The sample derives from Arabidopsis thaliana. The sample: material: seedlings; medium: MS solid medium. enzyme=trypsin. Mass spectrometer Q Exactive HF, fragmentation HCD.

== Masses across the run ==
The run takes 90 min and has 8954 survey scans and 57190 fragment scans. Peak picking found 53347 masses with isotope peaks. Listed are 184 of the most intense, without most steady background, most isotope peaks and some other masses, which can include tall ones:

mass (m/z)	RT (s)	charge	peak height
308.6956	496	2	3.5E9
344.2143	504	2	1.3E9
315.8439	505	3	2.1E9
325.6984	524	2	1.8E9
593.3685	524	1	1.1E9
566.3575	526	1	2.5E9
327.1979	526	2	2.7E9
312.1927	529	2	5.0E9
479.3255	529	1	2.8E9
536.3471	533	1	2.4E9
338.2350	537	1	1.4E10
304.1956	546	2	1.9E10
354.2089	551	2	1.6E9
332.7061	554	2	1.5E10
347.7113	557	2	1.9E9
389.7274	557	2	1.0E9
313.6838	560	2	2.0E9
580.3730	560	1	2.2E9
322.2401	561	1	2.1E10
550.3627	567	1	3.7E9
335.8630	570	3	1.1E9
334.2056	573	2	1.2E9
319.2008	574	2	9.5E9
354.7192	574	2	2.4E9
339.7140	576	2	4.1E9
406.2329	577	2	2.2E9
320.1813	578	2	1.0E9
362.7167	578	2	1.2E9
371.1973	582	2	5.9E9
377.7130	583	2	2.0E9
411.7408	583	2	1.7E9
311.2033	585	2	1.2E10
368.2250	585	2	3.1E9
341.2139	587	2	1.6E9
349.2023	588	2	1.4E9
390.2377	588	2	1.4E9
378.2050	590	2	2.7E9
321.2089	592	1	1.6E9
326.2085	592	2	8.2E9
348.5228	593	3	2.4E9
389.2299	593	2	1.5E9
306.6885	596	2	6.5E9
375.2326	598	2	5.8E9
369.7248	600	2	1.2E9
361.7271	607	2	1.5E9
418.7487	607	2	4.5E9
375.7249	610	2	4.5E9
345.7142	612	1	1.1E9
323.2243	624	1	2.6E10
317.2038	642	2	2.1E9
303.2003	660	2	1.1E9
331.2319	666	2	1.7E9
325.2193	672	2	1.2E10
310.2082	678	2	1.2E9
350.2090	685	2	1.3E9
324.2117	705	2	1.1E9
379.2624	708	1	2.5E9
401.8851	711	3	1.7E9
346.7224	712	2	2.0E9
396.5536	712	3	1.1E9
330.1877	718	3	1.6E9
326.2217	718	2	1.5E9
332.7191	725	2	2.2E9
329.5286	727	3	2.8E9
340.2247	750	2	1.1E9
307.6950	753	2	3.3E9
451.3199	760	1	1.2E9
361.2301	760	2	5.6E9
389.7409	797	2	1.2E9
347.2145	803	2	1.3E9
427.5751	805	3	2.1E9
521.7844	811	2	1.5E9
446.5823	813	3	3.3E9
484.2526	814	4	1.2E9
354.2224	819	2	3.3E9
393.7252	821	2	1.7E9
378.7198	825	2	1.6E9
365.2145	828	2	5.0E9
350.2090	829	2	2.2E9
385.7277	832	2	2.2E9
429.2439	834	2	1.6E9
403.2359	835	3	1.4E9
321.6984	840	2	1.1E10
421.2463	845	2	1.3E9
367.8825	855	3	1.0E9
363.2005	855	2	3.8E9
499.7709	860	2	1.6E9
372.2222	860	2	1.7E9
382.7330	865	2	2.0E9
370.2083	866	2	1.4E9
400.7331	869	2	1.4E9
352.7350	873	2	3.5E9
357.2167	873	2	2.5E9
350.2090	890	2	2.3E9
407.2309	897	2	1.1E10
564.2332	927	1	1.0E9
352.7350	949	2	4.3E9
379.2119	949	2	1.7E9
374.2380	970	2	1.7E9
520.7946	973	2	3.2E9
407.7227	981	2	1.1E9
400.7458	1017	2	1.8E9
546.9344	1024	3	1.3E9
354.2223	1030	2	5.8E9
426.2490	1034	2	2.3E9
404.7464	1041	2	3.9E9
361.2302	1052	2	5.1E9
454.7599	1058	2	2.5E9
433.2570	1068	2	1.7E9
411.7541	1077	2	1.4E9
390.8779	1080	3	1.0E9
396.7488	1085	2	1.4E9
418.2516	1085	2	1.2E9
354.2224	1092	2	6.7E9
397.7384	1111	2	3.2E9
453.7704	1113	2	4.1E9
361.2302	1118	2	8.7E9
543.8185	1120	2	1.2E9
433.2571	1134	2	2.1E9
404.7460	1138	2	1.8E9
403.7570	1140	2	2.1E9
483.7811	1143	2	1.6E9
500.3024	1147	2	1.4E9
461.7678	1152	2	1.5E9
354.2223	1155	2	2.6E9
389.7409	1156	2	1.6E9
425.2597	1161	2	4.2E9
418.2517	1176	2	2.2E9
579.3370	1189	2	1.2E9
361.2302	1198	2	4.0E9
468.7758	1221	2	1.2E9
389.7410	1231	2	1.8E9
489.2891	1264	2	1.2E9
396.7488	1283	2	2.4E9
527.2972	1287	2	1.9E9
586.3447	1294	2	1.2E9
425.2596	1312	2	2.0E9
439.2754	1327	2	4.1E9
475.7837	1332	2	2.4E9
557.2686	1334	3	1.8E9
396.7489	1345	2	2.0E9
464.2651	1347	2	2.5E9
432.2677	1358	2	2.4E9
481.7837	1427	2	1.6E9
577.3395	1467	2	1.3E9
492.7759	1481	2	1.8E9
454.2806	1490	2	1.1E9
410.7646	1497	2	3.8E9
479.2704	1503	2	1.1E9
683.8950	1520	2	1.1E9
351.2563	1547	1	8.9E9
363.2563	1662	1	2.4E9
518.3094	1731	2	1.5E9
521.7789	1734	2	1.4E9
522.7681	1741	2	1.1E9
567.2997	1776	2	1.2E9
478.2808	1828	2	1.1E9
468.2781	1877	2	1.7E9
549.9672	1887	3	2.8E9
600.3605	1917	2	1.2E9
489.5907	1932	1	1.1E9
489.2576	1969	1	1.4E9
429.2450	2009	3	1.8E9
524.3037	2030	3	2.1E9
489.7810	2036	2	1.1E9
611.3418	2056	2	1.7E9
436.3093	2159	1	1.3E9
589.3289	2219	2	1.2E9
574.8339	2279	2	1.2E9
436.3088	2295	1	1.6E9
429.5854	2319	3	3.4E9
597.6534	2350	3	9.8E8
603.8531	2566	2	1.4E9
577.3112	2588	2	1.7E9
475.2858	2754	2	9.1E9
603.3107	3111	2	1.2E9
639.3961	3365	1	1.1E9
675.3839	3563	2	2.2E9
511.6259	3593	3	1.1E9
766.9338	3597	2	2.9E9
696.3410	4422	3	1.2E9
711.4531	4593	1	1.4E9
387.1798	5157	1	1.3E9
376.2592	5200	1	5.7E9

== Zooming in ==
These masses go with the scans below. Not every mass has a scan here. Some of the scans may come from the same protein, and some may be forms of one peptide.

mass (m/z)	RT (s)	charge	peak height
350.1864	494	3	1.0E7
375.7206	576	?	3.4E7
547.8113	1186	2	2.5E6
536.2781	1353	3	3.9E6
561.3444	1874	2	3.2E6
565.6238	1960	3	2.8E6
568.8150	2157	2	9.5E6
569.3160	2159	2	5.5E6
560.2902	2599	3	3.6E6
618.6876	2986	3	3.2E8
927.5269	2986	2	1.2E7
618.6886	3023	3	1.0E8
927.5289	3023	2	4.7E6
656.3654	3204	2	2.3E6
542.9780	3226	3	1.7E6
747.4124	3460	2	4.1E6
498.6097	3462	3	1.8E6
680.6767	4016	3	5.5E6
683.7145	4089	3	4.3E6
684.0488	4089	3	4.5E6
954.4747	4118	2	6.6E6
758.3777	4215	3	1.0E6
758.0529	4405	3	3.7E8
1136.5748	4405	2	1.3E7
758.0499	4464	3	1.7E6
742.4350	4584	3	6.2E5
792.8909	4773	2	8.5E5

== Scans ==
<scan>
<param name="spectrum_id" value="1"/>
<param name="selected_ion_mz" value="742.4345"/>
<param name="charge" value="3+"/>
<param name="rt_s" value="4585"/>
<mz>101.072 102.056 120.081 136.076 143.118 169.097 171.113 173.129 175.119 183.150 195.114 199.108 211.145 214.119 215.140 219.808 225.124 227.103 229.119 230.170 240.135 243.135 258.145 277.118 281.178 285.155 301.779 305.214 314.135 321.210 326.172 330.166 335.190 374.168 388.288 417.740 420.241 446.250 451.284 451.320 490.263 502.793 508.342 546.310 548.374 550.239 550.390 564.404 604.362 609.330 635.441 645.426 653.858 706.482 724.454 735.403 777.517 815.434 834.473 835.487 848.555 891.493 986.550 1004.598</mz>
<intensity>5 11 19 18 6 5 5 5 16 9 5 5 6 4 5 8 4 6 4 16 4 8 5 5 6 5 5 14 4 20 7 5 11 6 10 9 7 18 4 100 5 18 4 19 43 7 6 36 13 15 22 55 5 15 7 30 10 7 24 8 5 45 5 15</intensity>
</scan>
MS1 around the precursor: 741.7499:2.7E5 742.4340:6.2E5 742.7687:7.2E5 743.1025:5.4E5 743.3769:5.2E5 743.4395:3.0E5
What each peak is: 451.320 [y1 +K[TMTpro]], 564.404 [y2 +I], 635.441 [y3 +A], 706.482 [y4 +A], 777.517 [y5 +A], 848.555 [y6 +A], 604.362 [b3 +[TMTpro]-EGL], 735.403 [b4 +M], 834.473 [b5 +V], 891.493 [b6 +G], 214.119 [internal AAA], 240.135 [internal GIS-H2O], 258.145 [internal GIS], 285.155 [internal AAAA], 102.056 [immonium E], 305.214 [cleaved tag]
Leading candidate: [TMTpro]-EGLMVGISSGAAAAAAIK[TMTpro] (99%)
From: Cysteine synthase, mitochondrial (OASC, Q43725)

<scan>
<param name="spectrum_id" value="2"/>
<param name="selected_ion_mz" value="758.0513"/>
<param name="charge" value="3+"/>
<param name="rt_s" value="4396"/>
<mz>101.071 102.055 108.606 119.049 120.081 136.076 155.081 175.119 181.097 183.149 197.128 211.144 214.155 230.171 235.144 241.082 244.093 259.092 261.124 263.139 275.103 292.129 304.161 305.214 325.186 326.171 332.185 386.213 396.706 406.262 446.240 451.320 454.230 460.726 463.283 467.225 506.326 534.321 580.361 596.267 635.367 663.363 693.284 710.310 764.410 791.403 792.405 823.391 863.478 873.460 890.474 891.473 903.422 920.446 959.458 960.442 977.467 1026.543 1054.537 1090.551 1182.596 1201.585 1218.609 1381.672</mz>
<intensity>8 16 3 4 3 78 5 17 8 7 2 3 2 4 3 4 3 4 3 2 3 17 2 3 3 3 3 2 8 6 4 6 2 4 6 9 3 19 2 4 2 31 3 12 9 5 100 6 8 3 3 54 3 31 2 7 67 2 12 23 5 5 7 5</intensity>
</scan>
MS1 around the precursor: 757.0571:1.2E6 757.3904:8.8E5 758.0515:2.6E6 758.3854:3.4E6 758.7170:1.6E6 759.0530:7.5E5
What each peak is: 175.119 [y1 +R], 304.161 [y2 +E], 467.225 [y3 +Y], 596.267 [y4 +E], 710.310 [y5 +N], 823.391 [y6 +L], 920.446 [y7 +P], 460.726 [y7++], 977.467 [y8 +G], 1090.551 [y9 +L], 1218.609 [y10 +Q], 1381.672 [y11 +Y], 406.262 [b1 +[TMTpro]-T], 463.283 [b2 +G], 534.321 [b3 +A], 663.363 [b4 +E], 792.405 [b5 +E], 891.473 [b6 +V], 1054.537 [b7 +Y], 1182.596 [b8 +Q], 693.284 [y5-NH3], 903.422 [y7-NH3], 959.458 [y8-H2O], 960.442 [y8-NH3], 1201.585 [y10-NH3], 873.460 [b6-H2O], 506.326 [a3], 635.367 [a4], 764.410 [a5], 863.478 [a6], 1026.543 [a7], 155.081 [internal GP], 183.149 [internal PL-CO], 211.144 [internal PL], 235.144 [internal VY-CO], 241.082 [internal EE-H2O], 244.093 [internal NE], 259.092 [internal EE], 263.139 [internal VY], 292.129 [internal YQ], 325.186 [internal PLN], 454.230 [internal PLNE], 101.071 [immonium Q], 102.055 [immonium E], 136.076 [immonium Y], 305.214 [cleaved tag]
Leading candidate: [TMTpro]-TGAEEVYQLGPLNEYER (99%)
From: Malate dehydrogenase 2, peroxisomal (PMDH2, Q9ZP05)

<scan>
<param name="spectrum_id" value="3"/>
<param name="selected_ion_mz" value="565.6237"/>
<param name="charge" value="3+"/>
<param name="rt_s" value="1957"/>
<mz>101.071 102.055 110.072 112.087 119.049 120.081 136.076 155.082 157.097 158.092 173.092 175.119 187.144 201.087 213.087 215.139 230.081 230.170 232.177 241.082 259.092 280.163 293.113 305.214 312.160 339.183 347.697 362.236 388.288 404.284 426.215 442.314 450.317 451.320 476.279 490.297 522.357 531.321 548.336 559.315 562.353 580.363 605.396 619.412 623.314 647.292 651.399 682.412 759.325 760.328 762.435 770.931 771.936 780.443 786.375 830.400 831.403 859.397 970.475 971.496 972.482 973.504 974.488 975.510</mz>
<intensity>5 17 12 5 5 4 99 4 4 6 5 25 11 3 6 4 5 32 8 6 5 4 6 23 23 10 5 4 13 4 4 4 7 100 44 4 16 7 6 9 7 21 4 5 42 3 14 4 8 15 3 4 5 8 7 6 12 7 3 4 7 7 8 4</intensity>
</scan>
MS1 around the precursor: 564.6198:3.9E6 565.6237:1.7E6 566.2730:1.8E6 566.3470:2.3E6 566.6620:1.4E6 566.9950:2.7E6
What each peak is: 451.320 [y1 +K[TMTpro]], 580.363 [y2 +E], 651.399 [y3 +A], 780.443 [y4 +E], 362.236 [b1 +[TMTpro]-G], 476.279 [b2 +N], 623.314 [b3 +M[Oxidation]], 786.375 [b4 +Y], 562.353 [y2-H2O], 762.435 [y4-H2O], 559.315 [b3-CH4SO], 173.092 [internal EA-CO], 201.087 [internal EA], 241.082 [internal EE-H2O], 259.092 [internal EE], 293.113 [internal YE], 102.055 [immonium E], 136.076 [immonium Y], 305.214 [cleaved tag]
Leading candidate: [TMTpro]-GNM[Oxidation]YEEAEK[TMTpro] (99%)
From: Pentatricopeptide repeat-containing protein At1g02370, mitochondrial (At1g02370, Q9FZ24)

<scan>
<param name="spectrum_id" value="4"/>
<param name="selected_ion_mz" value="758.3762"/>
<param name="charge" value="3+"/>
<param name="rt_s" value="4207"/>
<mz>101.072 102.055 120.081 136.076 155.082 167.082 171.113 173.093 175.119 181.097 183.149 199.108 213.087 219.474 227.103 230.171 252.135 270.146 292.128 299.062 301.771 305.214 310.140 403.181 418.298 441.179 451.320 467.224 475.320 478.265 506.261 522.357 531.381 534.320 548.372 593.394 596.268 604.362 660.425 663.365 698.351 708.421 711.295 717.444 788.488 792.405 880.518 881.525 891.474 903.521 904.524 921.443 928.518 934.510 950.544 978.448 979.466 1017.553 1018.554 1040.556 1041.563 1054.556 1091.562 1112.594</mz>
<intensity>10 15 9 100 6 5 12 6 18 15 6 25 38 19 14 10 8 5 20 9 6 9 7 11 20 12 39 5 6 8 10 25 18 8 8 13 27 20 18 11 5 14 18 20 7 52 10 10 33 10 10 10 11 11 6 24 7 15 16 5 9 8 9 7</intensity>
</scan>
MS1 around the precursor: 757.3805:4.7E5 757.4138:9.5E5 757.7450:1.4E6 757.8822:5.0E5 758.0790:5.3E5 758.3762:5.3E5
Compared with scan 2, this peptide measures about 0.97 Da heavier. Recurring here: that scan's b3, b4, b5, b6, y1, y3 and y4. Moved by the same mass: that scan's y5 to 711.295, y8 to 978.448.
What each peak is: 175.119 [y1 +R], 467.224 [y3 +YE], 596.268 [y4 +E], 711.295 [y5 +N[Deamidated]], 978.448 [y8 +GPL], 534.320 [b3 +[TMTpro]-TGA], 663.365 [b4 +E], 792.405 [b5 +E], 891.474 [b6 +V], 101.072 [immonium Q], 102.055 [immonium E], 136.076 [immonium Y], 305.214 [cleaved tag]
Leading candidate: [TMTpro]-TGAEEVYQLGPLN[Deamidated]EYER (99%)
From: Malate dehydrogenase 2, peroxisomal (PMDH2, Q9ZP05)

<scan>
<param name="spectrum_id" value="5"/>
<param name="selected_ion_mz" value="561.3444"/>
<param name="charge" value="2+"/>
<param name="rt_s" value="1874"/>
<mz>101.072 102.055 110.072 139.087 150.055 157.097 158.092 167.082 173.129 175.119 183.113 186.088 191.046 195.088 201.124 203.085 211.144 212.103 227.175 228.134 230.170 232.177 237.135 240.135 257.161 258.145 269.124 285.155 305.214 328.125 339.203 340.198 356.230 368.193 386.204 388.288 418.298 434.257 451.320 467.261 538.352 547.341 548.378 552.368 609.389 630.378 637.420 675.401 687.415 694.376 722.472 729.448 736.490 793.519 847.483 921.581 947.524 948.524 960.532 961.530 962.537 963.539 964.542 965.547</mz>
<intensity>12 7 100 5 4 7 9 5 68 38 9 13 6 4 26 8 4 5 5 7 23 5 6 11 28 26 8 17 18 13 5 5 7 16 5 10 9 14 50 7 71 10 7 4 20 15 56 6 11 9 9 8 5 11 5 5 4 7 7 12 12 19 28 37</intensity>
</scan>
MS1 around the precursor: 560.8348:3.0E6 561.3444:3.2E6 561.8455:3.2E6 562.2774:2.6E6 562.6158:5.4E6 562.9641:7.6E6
What each peak is: 451.320 [y1 +K[TMTpro]], 538.352 [y2 +S], 637.420 [y3 +V], 736.490 [y4 +V], 793.519 [y5 +G], 201.124 [b2 +TV], 258.145 [b3 +G], 386.204 [b5 +AG], 183.113 [b2-H2O], 240.135 [b3-H2O], 368.193 [b5-H2O], 467.261 [b6-H2O], 173.129 [a2], 186.088 [internal GAG], 228.134 [internal VGA], 285.155 [internal VGAG], 305.214 [cleaved tag]
Leading candidate: TVGAGVVSK[TMTpro] (99%)
From: Elongation factor Tu, mitochondrial (TUFA, Q9ZT91)

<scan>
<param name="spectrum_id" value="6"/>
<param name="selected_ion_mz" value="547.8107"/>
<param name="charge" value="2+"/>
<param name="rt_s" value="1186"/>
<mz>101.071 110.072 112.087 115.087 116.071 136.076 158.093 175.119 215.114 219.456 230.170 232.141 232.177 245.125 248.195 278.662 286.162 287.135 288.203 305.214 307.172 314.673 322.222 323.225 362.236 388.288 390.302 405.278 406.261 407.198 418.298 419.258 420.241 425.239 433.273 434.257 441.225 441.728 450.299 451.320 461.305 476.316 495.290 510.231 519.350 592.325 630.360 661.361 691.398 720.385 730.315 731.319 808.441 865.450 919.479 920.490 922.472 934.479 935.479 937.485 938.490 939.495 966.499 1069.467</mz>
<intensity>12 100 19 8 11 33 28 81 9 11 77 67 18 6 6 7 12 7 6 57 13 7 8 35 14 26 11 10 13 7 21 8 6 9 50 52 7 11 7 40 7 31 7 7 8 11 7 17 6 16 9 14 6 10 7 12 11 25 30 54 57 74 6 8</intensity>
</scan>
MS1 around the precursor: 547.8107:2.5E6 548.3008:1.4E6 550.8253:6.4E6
What each peak is: 175.119 [y1 +R], 661.361 [y6], 434.257 [b1 +[TMTpro]-E], 592.325 [b3 +SA], 720.385 [b4 +Q], 158.093 [y1-NH3], 245.125 [y2-NH3], 278.662 [y5-H2O++], 406.261 [a1], 101.071 [immonium Q], 112.087 [immonium R-NH3], 305.214 [cleaved tag]
Leading candidate: [TMTpro]-ESAQLSR (35%); or other (65%)
From: bZIP transcription factor 28 (BZIP28, Q9SG86) (or a close relative), if the peptide is right

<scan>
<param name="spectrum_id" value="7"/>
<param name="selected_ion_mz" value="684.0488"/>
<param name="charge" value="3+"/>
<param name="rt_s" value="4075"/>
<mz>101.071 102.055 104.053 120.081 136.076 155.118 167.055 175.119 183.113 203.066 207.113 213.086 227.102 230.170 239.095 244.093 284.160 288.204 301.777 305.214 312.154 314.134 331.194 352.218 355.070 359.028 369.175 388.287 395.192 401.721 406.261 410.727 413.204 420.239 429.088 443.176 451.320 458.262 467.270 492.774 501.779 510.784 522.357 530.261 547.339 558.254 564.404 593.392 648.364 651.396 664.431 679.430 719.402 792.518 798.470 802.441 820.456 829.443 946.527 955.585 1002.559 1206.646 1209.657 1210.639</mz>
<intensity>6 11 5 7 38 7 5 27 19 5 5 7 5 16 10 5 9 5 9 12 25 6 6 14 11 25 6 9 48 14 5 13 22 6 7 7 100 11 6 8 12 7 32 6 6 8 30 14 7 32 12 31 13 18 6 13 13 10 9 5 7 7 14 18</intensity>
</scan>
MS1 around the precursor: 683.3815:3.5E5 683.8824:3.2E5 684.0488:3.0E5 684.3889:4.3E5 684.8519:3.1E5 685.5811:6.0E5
What each peak is: 451.320 [y1 +K[TMTpro]], 522.357 [y2 +A], 593.392 [y3 +A], 664.431 [y4 +A], 648.364 [b5], 719.402 [b6 +A], 820.456 [b7 +T], 802.441 [b7-H2O], 1002.559 [b9-H2O], 104.053 [immonium M], 136.076 [immonium Y], 305.214 [cleaved tag]
Leading candidate: [TMTpro]-AGAGSATLSMAYAAAK[TMTpro] at M+1 (90%)
From: Malate dehydrogenase 2, peroxisomal (PMDH2, Q9ZP05)

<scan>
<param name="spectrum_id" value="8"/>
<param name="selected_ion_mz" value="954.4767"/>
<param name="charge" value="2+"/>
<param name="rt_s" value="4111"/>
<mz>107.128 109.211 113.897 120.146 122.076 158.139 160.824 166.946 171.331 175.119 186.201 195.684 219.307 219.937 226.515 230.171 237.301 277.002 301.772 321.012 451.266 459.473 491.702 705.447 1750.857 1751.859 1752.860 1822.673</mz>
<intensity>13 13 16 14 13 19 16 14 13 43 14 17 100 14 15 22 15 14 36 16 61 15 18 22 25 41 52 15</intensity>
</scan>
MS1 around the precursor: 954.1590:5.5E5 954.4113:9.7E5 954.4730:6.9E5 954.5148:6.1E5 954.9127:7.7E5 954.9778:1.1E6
What each peak is: -
Leading candidate: unidentified

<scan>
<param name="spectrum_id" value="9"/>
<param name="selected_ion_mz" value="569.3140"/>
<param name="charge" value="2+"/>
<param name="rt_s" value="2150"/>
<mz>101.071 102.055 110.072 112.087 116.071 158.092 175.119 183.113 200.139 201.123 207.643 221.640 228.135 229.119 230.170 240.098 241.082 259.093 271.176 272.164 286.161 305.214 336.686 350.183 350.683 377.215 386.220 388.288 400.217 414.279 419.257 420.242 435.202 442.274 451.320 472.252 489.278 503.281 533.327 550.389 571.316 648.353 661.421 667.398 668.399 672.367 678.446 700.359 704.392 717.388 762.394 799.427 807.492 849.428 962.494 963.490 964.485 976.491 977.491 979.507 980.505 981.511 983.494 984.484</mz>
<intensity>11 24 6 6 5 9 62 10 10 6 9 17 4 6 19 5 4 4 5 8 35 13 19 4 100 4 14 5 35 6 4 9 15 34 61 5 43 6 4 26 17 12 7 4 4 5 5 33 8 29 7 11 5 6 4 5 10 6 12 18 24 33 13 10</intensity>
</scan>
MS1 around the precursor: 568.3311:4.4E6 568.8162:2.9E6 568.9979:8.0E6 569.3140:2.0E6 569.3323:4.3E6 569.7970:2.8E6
What each peak is: 175.119 [y1 +R], 489.278 [y4 +NSI], 717.388 [y6 +LD], 420.242 [b1 +[TMTpro]-D], 533.327 [b2 +L], 648.353 [b3 +D], 762.394 [b4 +N], 849.428 [b5 +S], 158.092 [y1-NH3], 271.176 [y2-NH3], 472.252 [y4-NH3], 700.359 [y6-NH3], 350.683 [y6-NH3++], 112.087 [immonium R-NH3], 305.214 [cleaved tag]
Leading candidate: [TMTpro]-DLDNSIR at M+1 (99%)
From: PROP1-like PPR domain-containing protein (At1g19520, A0A654ECT9)

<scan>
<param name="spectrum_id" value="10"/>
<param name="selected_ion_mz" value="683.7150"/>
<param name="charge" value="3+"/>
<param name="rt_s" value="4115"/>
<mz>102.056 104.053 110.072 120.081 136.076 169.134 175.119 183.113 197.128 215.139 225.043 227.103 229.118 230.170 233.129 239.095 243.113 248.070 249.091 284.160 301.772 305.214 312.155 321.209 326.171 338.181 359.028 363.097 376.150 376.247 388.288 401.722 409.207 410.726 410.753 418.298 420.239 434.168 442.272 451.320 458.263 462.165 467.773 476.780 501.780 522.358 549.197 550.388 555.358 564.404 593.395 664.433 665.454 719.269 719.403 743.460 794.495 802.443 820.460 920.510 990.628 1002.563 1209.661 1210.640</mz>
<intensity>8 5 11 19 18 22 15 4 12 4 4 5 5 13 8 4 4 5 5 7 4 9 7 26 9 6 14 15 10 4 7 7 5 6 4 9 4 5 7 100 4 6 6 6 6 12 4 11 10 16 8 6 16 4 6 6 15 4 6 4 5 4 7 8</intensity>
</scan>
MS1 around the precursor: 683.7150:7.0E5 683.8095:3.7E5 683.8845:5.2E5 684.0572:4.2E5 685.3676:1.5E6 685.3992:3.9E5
What each peak is: 451.320 [y1 +K[TMTpro]], 522.358 [y2 +A], 593.395 [y3 +A], 664.433 [y4 +A], 719.403 [b6], 802.443 [b7-H2O], 1002.563 [b9-H2O], 104.053 [immonium M], 136.076 [immonium Y], 305.214 [cleaved tag]
Leading candidate: [TMTpro]-AGAGSATLSMAYAAAK[TMTpro] (90%)
From: Malate dehydrogenase 2, peroxisomal (PMDH2, Q9ZP05)

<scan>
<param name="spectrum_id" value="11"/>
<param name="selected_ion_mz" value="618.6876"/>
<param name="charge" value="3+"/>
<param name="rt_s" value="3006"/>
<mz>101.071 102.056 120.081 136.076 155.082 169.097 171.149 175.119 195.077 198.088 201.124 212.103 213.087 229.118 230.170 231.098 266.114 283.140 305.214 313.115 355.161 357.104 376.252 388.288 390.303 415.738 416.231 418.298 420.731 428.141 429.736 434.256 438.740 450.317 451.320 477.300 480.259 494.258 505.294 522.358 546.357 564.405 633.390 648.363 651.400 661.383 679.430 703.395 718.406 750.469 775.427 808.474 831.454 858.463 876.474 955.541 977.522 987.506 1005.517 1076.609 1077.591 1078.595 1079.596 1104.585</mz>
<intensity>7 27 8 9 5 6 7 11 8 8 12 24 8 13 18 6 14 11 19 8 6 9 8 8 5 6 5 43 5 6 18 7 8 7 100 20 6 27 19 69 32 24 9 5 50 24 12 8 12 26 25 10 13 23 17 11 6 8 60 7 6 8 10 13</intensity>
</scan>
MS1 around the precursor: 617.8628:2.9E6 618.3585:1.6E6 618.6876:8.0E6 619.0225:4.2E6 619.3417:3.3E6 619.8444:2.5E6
What each peak is: 451.320 [y1 +K[TMTpro]], 522.358 [y2 +A], 651.400 [y3 +E], 750.469 [y4 +V], 418.298 [b1 +[TMTpro]-I], 546.357 [b2 +Q], 661.383 [b3 +N[Deamidated]], 718.406 [b4 +G], 775.427 [b5 +G], 876.474 [b6 +T], 1005.517 [b7 +E], 1104.585 [b8 +V], 858.463 [b6-H2O], 987.506 [b7-H2O], 390.303 [a1], 633.390 [a3], 977.522 [a7], 201.124 [internal EV-CO], 213.087 [internal TE-H2O], 229.118 [internal EV], 231.098 [internal TE], 101.071 [immonium Q], 102.056 [immonium E], 305.214 [cleaved tag]
Leading candidate: [TMTpro]-IQN[Deamidated]GGTEVVEAK[TMTpro] (99%)
From: Malate dehydrogenase 2, peroxisomal (PMDH2, Q9ZP05) (or a close relative)

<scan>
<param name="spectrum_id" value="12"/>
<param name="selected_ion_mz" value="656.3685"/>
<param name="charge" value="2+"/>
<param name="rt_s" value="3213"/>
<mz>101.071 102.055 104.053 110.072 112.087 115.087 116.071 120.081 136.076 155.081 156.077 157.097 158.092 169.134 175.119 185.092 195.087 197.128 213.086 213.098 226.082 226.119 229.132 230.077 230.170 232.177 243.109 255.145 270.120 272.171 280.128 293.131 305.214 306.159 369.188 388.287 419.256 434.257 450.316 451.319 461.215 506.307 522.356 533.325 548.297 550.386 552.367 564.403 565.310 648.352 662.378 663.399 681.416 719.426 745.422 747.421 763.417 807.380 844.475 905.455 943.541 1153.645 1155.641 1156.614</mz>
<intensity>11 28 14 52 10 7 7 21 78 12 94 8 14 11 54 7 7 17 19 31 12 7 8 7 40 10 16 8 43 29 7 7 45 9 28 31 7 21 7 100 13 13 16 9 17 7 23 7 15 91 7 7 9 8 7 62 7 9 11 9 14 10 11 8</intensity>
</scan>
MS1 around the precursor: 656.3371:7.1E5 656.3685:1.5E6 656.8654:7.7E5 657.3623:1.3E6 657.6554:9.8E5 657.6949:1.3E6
What each peak is: 156.077 [y1 +H], 213.098 [y2 +G], 270.120 [y3 +G], 369.188 [y4 +V], 565.310 [y6 +PV], 434.257 [b1 +[TMTpro]-E], 533.325 [b2 +V], 648.352 [b3 +D], 747.421 [b4 +V], 844.475 [b5 +P], 943.541 [b6 +V], 195.087 [y2-H2O], 719.426 [a4], 102.055 [immonium E], 110.072 [immonium H], 305.214 [cleaved tag]
Leading candidate: [TMTpro]-EVDVPVVGGH (99%)
From: Malate dehydrogenase 2, peroxisomal (PMDH2, Q9ZP05)

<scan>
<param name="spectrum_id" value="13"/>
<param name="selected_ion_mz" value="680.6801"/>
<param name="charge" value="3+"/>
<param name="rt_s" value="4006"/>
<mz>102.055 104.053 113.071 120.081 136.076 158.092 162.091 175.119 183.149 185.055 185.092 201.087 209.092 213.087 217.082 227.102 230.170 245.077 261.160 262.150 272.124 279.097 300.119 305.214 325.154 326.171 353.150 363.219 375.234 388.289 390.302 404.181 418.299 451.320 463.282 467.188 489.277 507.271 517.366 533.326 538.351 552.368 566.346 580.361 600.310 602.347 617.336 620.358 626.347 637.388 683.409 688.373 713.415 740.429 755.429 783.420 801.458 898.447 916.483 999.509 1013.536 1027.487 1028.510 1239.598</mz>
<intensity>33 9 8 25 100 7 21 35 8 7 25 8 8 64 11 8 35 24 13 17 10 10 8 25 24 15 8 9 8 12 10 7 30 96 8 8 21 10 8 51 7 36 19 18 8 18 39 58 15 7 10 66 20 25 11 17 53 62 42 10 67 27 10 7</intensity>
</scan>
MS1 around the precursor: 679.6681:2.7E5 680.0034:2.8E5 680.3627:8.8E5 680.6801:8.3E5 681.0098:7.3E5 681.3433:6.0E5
What each peak is: 175.119 [y1 +R], 262.150 [y2 +S], 375.234 [y3 +L], 489.277 [y4 +N], 617.336 [y5 +Q], 688.373 [y6 +A], 801.458 [y7 +L], 916.483 [y8 +D], 1013.536 [y9 +P], 507.271 [y9++], 418.299 [b1 +[TMTpro]-I], 533.326 [b2 +D], 620.358 [b3 +S], 783.420 [b4 +Y], 898.447 [b5 +D], 1027.487 [b6 +E], 158.092 [y1-NH3], 600.310 [y5-NH3], 1239.598 [y11-H2O], 602.347 [b3-H2O], 390.302 [a1], 755.429 [a4], 185.092 [internal PD-CO], 209.092 [internal EP-H2O], 213.087 [internal PD], 217.082 [internal DE-CO], 227.102 [internal EP], 245.077 [internal DE], 279.097 [internal YD], 326.171 [internal PDL], 102.055 [immonium E], 136.076 [immonium Y], 305.214 [cleaved tag]
Leading candidate: [TMTpro]-IDSYDEPDLAQNLSR (99%)
From: Inositol 1,3,4-trisphosphate 5/6-kinase 4 (ITPK4, O80568)

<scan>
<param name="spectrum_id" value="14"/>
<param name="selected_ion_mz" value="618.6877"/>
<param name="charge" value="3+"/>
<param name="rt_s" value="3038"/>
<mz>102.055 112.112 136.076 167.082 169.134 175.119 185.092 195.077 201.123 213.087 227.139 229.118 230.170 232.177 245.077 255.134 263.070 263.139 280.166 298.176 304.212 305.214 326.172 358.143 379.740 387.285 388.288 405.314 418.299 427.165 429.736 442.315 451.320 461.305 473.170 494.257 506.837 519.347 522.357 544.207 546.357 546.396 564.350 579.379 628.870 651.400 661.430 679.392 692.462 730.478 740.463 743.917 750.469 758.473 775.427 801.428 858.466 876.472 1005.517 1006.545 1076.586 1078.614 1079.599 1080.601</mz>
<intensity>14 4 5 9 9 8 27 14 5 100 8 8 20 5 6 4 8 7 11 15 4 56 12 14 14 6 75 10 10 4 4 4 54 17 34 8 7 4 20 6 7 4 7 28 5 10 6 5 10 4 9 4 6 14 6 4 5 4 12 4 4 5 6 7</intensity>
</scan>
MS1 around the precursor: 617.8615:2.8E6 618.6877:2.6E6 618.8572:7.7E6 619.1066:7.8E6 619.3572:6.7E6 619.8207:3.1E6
Same precursor as scan 11. Recurring here: that scan's b2, b5, b6, b7, y1, y2, y3 and y4.
What each peak is: 451.320 [y1 +K[TMTpro]], 522.357 [y2 +A], 651.400 [y3 +E], 750.469 [y4 +V], 418.299 [b1 +[TMTpro]-I], 546.357 [b2 +Q], 775.427 [b5 +N[Deamidated]GG], 876.472 [b6 +T], 1005.517 [b7 +E], 858.466 [b6-H2O], 102.055 [immonium E], 305.214 [cleaved tag]
Leading candidate: [TMTpro]-IQN[Deamidated]GGTEVVEAK[TMTpro] (95%)
From: Malate dehydrogenase 2, peroxisomal (PMDH2, Q9ZP05) (or a close relative)

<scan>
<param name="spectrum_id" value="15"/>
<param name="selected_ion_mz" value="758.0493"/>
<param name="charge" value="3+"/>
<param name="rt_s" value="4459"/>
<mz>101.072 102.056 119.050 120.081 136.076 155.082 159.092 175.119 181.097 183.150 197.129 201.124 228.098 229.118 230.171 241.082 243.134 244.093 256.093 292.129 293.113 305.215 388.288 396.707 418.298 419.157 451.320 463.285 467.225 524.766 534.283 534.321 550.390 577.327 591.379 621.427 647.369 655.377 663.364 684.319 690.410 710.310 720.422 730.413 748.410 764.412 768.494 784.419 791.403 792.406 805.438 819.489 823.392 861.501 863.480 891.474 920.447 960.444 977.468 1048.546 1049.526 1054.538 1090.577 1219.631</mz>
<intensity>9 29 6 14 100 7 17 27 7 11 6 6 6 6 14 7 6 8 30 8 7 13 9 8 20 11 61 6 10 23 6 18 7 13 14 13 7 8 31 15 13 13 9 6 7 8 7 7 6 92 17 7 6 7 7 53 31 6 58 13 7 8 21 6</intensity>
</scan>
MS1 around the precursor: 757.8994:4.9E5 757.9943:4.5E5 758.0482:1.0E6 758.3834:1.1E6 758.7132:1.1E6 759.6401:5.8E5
Same precursor as scan 2. The peaks in common include that scan's b6, b7, y1, y3, y5, y6, y7 and y8.
What each peak is: 175.119 [y1 +R], 467.225 [y3 +YE], 710.310 [y5 +NE], 823.392 [y6 +L], 920.447 [y7 +P], 977.468 [y8 +G], 463.285 [b2 +[TMTpro]-TG], 534.321 [b3 +A], 663.364 [b4 +E], 792.406 [b5 +E], 891.474 [b6 +V], 1054.538 [b7 +Y], 960.444 [y8-NH3], 764.412 [a5], 863.480 [a6], 155.082 [internal GP], 201.124 [internal EV-CO], 229.118 [internal EV], 244.093 [internal NE], 292.129 [internal YQ], 293.113 [internal EY], 101.072 [immonium Q], 102.056 [immonium E], 136.076 [immonium Y], 305.215 [cleaved tag]
Leading candidate: [TMTpro]-TGAEEVYQLGPLNEYER (99%)
From: Malate dehydrogenase 2, peroxisomal (PMDH2, Q9ZP05)

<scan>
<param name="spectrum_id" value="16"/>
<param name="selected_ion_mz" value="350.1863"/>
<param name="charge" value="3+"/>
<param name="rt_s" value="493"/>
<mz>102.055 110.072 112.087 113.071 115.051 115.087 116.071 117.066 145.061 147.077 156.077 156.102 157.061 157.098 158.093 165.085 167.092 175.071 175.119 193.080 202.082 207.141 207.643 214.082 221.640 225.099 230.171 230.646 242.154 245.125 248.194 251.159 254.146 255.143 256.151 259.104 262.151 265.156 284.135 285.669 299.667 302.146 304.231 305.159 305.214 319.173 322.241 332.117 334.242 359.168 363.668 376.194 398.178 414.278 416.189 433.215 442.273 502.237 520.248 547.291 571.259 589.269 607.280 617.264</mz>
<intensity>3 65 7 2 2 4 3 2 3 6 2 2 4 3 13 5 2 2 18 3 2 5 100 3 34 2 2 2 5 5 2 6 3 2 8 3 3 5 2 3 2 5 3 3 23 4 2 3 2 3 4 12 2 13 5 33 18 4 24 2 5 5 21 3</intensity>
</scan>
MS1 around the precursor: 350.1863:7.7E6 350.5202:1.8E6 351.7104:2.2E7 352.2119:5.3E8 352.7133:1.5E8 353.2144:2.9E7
What each peak is: 175.119 [y1 +R], 262.151 [y2 +S], 319.173 [y3 +G], 376.194 [y4 +G], 433.215 [y5 +G], 520.248 [y6 +S], 607.280 [y7 +S], 442.273 [b1 +[TMTpro]-H], 221.640 [b1++], 265.156 [b2++ +S], 158.093 [y1-NH3], 245.125 [y2-NH3], 302.146 [y3-NH3], 359.168 [y4-NH3], 416.189 [y5-NH3], 502.237 [y6-H2O], 589.269 [y7-H2O], 256.151 [b2-H2O++], 299.667 [b3-H2O++], 414.278 [a1], 115.051 [internal GG], 117.066 [internal SG-CO], 145.061 [internal SG], 147.077 [internal SS-CO], 157.061 [internal SS-H2O], 175.071 [internal SS], 202.082 [internal SGG], 259.104 [internal SGGG], 110.072 [immonium H], 112.087 [immonium R-NH3], 305.214 [cleaved tag]
Leading candidate: [TMTpro]-HSSGGGSR (99%)
From: Keratin, type II cytoskeletal 2 epidermal (KRT2, P35908, Homo sapiens) (or a close relative), a common contaminant

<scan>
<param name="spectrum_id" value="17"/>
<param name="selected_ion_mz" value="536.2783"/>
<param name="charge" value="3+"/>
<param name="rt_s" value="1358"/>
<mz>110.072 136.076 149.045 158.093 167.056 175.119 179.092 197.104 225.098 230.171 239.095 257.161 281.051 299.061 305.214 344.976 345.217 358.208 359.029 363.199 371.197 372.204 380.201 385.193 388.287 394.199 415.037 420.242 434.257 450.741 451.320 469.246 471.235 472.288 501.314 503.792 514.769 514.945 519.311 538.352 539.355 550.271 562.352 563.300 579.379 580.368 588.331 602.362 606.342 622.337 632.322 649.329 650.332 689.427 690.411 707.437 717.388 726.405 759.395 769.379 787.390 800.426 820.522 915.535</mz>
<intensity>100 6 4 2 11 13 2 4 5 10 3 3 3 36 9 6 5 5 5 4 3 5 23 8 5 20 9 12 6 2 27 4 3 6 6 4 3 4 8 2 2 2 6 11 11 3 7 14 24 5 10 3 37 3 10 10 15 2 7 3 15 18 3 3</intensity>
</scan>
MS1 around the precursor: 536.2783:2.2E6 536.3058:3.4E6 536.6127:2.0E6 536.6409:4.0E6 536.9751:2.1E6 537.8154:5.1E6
What each peak is: 175.119 [y1 +R], 501.314 [y5], 602.362 [y6 +T], 717.388 [y7 +D], 420.242 [b1 +[TMTpro]-D], 519.311 [b2 +V], 606.342 [b3 +S], 372.204 [b4++ +H], 158.093 [y1-NH3], 257.161 [y2-NH3], 800.426 [y8-CH4SO], 588.331 [b3-H2O], 363.199 [b4-H2O++], 514.945 [p-CH4SO+++], 110.072 [immonium H], 305.214 [cleaved tag]
Leading candidate: [TMTpro]-DVSHM[Oxidation]DTGAVVR (95%)
From: Malate dehydrogenase 2, peroxisomal (PMDH2, Q9ZP05)

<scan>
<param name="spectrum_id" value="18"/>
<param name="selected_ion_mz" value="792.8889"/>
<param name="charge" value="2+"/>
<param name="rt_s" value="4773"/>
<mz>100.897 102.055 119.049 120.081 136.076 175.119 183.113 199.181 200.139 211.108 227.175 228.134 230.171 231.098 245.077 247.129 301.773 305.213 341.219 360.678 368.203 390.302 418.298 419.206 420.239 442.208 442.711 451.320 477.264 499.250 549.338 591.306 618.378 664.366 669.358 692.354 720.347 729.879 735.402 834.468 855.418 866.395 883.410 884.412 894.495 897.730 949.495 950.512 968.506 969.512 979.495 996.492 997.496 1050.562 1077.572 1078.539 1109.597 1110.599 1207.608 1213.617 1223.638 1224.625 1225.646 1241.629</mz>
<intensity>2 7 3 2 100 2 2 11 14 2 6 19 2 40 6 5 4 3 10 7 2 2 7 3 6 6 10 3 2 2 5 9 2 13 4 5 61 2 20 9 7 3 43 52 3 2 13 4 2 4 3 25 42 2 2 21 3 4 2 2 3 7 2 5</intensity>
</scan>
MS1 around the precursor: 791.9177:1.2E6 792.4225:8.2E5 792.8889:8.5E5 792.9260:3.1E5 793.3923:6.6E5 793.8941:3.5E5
What each peak is: 231.098 [y2 +PD], 418.298 [b1 +[TMTpro]-L], 549.338 [b2 +M], 664.366 [b3 +D], 735.402 [b4 +A], 834.468 [b5 +V], 949.495 [b6 +D], 1078.539 [b7 +E], 390.302 [a1], 102.055 [immonium E], 136.076 [immonium Y], 305.213 [cleaved tag]
Leading candidate: [TMTpro]-LMDAVDEYIPD (99%)
From: Elongation factor Tu, mitochondrial (TUFA, Q9ZT91)

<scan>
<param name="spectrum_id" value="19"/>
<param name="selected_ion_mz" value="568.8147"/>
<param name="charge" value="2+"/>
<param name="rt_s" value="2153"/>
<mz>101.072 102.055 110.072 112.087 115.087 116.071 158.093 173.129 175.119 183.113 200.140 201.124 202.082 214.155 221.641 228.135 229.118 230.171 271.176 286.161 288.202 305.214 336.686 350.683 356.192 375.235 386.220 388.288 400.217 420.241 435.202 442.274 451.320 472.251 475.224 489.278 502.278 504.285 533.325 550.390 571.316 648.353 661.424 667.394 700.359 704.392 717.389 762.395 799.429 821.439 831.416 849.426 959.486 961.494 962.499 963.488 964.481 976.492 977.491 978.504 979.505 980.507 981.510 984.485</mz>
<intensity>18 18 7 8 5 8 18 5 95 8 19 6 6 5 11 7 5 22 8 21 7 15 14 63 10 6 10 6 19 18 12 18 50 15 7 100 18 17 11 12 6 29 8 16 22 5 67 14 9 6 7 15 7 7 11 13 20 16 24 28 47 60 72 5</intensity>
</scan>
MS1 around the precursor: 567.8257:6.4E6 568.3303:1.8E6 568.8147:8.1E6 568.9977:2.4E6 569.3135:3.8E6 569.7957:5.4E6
What each peak is: 175.119 [y1 +R], 288.202 [y2 +I], 375.235 [y3 +S], 489.278 [y4 +N], 717.389 [y6 +LD], 420.241 [b1 +[TMTpro]-D], 533.325 [b2 +L], 648.353 [b3 +D], 762.395 [b4 +N], 849.426 [b5 +S], 158.093 [y1-NH3], 271.176 [y2-NH3], 472.251 [y4-NH3], 700.359 [y6-NH3], 350.683 [y6-NH3++], 831.416 [b5-H2O], 173.129 [internal SI-CO], 183.113 [internal SI-H2O], 201.124 [internal SI], 202.082 [internal NS], 229.118 [internal LD], 112.087 [immonium R-NH3], 305.214 [cleaved tag]
Leading candidate: [TMTpro]-DLDNSIR (99%)
From: PROP1-like PPR domain-containing protein (At1g19520, A0A654ECT9)

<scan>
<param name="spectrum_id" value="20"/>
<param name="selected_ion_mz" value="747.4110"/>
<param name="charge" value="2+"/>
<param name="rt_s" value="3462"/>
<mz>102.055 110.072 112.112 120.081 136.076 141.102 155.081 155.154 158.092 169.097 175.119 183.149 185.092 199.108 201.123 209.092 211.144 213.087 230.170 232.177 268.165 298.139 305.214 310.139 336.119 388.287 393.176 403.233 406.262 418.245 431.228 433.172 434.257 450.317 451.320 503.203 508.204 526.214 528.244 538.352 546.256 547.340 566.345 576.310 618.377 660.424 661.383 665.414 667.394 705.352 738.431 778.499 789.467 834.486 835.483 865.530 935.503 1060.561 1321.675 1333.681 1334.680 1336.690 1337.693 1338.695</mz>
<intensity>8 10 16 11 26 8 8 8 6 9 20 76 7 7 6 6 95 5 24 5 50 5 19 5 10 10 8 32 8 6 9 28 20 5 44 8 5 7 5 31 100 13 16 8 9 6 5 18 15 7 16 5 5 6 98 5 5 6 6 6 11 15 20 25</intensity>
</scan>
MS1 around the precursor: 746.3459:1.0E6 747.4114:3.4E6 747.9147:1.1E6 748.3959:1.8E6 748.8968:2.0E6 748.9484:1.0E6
What each peak is: 175.119 [y1 +R], 576.310 [y5], 705.352 [y6 +E], 1060.561 [y9 +LIE], 434.257 [b1 +[TMTpro]-E], 547.340 [b2 +L], 660.424 [b3 +I], 789.467 [b4 +E], 158.092 [y1-NH3], 406.262 [a1], 102.055 [immonium E], 305.214 [cleaved tag]
Leading candidate: [TMTpro]-ELIEETVNSR (90%)
From: hypothetical protein (AXX17_At5g09830, A0A384KEF9)

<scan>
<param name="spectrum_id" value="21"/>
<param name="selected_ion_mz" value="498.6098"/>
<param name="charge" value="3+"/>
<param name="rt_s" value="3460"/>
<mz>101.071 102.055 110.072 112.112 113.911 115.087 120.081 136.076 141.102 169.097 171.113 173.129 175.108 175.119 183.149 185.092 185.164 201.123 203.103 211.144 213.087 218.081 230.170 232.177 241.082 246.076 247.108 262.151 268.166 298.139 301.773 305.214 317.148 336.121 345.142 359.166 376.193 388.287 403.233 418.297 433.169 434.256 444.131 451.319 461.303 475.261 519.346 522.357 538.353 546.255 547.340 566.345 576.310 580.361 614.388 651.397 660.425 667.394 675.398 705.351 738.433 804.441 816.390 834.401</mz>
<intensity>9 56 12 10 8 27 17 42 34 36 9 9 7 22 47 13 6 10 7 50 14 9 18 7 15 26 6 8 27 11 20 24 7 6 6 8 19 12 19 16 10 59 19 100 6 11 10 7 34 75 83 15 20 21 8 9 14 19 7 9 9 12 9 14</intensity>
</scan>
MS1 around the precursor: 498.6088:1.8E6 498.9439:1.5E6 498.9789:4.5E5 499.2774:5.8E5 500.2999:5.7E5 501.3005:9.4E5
Same neutral mass as scan 20, in a different charge state and at about the same time. The peaks in common include scan 20's b1, b2, b3, y1, y5 and y6.
What each peak is: 175.119 [y1 +R], 262.151 [y2 +S], 376.193 [y3 +N], 475.261 [y4 +V], 576.310 [y5 +T], 705.351 [y6 +E], 834.401 [y7 +E], 434.256 [b1 +[TMTpro]-E], 547.340 [b2 +L], 660.425 [b3 +I], 359.166 [y3-NH3], 816.390 [y7-H2O], 519.346 [a2], 102.055 [immonium E], 305.214 [cleaved tag]
Leading candidate: [TMTpro]-ELIEETVNSR (99%)
From: hypothetical protein (AXX17_At5g09830, A0A384KEF9)

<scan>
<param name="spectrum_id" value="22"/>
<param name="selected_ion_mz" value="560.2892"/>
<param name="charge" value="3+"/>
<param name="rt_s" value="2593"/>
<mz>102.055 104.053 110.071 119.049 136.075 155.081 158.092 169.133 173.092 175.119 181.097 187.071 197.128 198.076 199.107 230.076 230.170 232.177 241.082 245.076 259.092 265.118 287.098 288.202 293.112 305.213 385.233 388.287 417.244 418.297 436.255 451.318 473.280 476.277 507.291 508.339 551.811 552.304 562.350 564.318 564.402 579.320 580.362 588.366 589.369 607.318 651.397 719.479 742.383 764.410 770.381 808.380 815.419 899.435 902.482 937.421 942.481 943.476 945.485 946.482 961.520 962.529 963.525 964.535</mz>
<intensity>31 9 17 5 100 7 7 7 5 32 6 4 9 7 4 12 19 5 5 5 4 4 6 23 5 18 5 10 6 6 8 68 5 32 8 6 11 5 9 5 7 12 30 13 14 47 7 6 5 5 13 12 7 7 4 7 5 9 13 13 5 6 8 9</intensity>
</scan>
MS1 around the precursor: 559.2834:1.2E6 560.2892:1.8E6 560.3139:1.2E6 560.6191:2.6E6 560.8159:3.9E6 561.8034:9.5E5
Compared with scan 3, the neutral mass is about 16.00 Da lighter. The peaks in common include that scan's b2, y1, y2 and y3. Shifted by that mass: that scan's b3 to 607.318, b4 to 770.381.
What each peak is: 451.318 [y1 +K[TMTpro]], 580.362 [y2 +E], 651.397 [y3 +A], 476.277 [b2 +[TMTpro]-GN], 607.318 [b3 +M], 770.381 [b4 +Y], 562.350 [y2-H2O], 579.320 [a3], 742.383 [a4], 241.082 [internal EE-H2O], 259.092 [internal EE], 265.118 [internal YE-CO], 293.112 [internal YE], 102.055 [immonium E], 104.053 [immonium M], 136.075 [immonium Y], 305.213 [cleaved tag]
Leading candidate: [TMTpro]-GNMYEEAEK[TMTpro] (99%)
From: Pentatricopeptide repeat-containing protein At1g02370, mitochondrial (At1g02370, Q9FZ24)

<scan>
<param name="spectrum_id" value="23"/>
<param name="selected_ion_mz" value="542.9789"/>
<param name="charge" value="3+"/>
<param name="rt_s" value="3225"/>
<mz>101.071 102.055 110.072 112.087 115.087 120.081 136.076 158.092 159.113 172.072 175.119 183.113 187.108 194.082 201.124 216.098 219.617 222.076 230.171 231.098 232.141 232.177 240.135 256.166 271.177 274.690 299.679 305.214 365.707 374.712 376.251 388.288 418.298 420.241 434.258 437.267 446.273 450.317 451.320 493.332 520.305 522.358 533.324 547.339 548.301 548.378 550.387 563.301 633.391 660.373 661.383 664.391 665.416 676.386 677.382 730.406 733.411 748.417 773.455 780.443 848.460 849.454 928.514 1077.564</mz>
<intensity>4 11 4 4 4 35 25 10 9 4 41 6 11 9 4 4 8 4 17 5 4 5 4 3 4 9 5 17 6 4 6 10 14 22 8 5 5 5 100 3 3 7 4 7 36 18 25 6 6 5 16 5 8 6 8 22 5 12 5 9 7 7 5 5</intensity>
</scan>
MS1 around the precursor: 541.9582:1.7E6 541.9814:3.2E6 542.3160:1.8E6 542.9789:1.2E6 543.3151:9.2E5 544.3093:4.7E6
What each peak is: 451.320 [y1 +K[TMTpro]], 548.378 [y2 +P], 274.690 [y2++], 420.241 [b1 +[TMTpro]-D], 548.301 [b2 +Q], 748.417 [b4 +TV], 730.406 [b4-H2O], 520.305 [a2], 101.071 [immonium Q], 102.055 [immonium E], 305.214 [cleaved tag]
Leading candidate: [TMTpro]-DQTVTETPK[TMTpro] (85%); or other (15%)
From: Nodulin homeobox (NDX, F4JI44)

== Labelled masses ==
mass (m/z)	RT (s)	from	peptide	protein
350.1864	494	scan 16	[TMTpro]-HSSGGGSR	KRT2 of Homo sapiens (or a close relative), a contaminant
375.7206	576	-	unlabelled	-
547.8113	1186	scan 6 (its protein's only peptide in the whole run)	[TMTpro]-ESAQLSR (only a guess)	BZIP28 (or a close relative), if the peptide is right (rests on one peptide)
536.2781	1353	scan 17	[TMTpro]-DVSHM[Oxidation]DTGAVVR	PMDH2
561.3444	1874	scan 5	TVGAGVVSK[TMTpro]	TUFA
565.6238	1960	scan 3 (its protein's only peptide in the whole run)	[TMTpro]-GNM[Oxidation]YEEAEK[TMTpro]	At1g02370 (rests on one peptide)
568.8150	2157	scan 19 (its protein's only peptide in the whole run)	[TMTpro]-DLDNSIR	PROP1-like PPR domain-containing protein (A0A654ECT9) (rests on one peptide)
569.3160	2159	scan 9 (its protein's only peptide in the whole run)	[TMTpro]-DLDNSIR at M+1	PROP1-like PPR domain-containing protein (A0A654ECT9) (rests on one peptide)
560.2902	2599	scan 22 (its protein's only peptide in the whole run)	[TMTpro]-GNMYEEAEK[TMTpro]	At1g02370 (rests on one peptide)
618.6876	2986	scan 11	[TMTpro]-IQN[Deamidated]GGTEVVEAK[TMTpro]	PMDH2 (or a close relative)
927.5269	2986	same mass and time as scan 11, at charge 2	[TMTpro]-IQN[Deamidated]GGTEVVEAK[TMTpro]	PMDH2 (or a close relative)
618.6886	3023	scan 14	[TMTpro]-IQN[Deamidated]GGTEVVEAK[TMTpro]	PMDH2 (or a close relative)
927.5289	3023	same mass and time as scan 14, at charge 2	[TMTpro]-IQN[Deamidated]GGTEVVEAK[TMTpro]	PMDH2 (or a close relative)
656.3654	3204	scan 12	[TMTpro]-EVDVPVVGGH	PMDH2
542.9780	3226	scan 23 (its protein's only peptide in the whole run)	[TMTpro]-DQTVTETPK[TMTpro]	NDX (rests on one peptide)
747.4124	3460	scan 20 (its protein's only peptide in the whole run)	[TMTpro]-ELIEETVNSR	hypothetical protein (A0A384KEF9) (rests on one peptide)
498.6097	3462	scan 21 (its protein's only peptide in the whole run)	[TMTpro]-ELIEETVNSR	hypothetical protein (A0A384KEF9) (rests on one peptide)
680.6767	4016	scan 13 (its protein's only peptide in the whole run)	[TMTpro]-IDSYDEPDLAQNLSR	ITPK4 (rests on one peptide)
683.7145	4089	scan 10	[TMTpro]-AGAGSATLSMAYAAAK[TMTpro]	PMDH2
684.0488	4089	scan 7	[TMTpro]-AGAGSATLSMAYAAAK[TMTpro] at M+1	PMDH2
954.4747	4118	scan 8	unlabelled	-
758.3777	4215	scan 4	[TMTpro]-TGAEEVYQLGPLN[Deamidated]EYER	PMDH2
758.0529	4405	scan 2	[TMTpro]-TGAEEVYQLGPLNEYER	PMDH2
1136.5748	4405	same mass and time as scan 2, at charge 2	[TMTpro]-TGAEEVYQLGPLNEYER	PMDH2
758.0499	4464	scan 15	[TMTpro]-TGAEEVYQLGPLNEYER	PMDH2
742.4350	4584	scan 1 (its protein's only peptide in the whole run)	[TMTpro]-EGLMVGISSGAAAAAAIK[TMTpro]	OASC (rests on one peptide)
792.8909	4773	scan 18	[TMTpro]-LMDAVDEYIPD	TUFA

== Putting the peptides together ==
- Scans 2, 4, 7, 10, 11, 12, 14, 15 and 17: 5 peptides of Malate dehydrogenase 2, peroxisomal (PMDH2, Q9ZP05). These scans cover residues 85-96, 209-218, 248-275 and 315-331 of its 354 residues. 1 of the peptides could also come from a close relative.
- Scans 5 and 18: 2 peptides of Elongation factor Tu, mitochondrial (TUFA, Q9ZT91). These scans cover residues 249-259 and 443-451 of its 454 residues.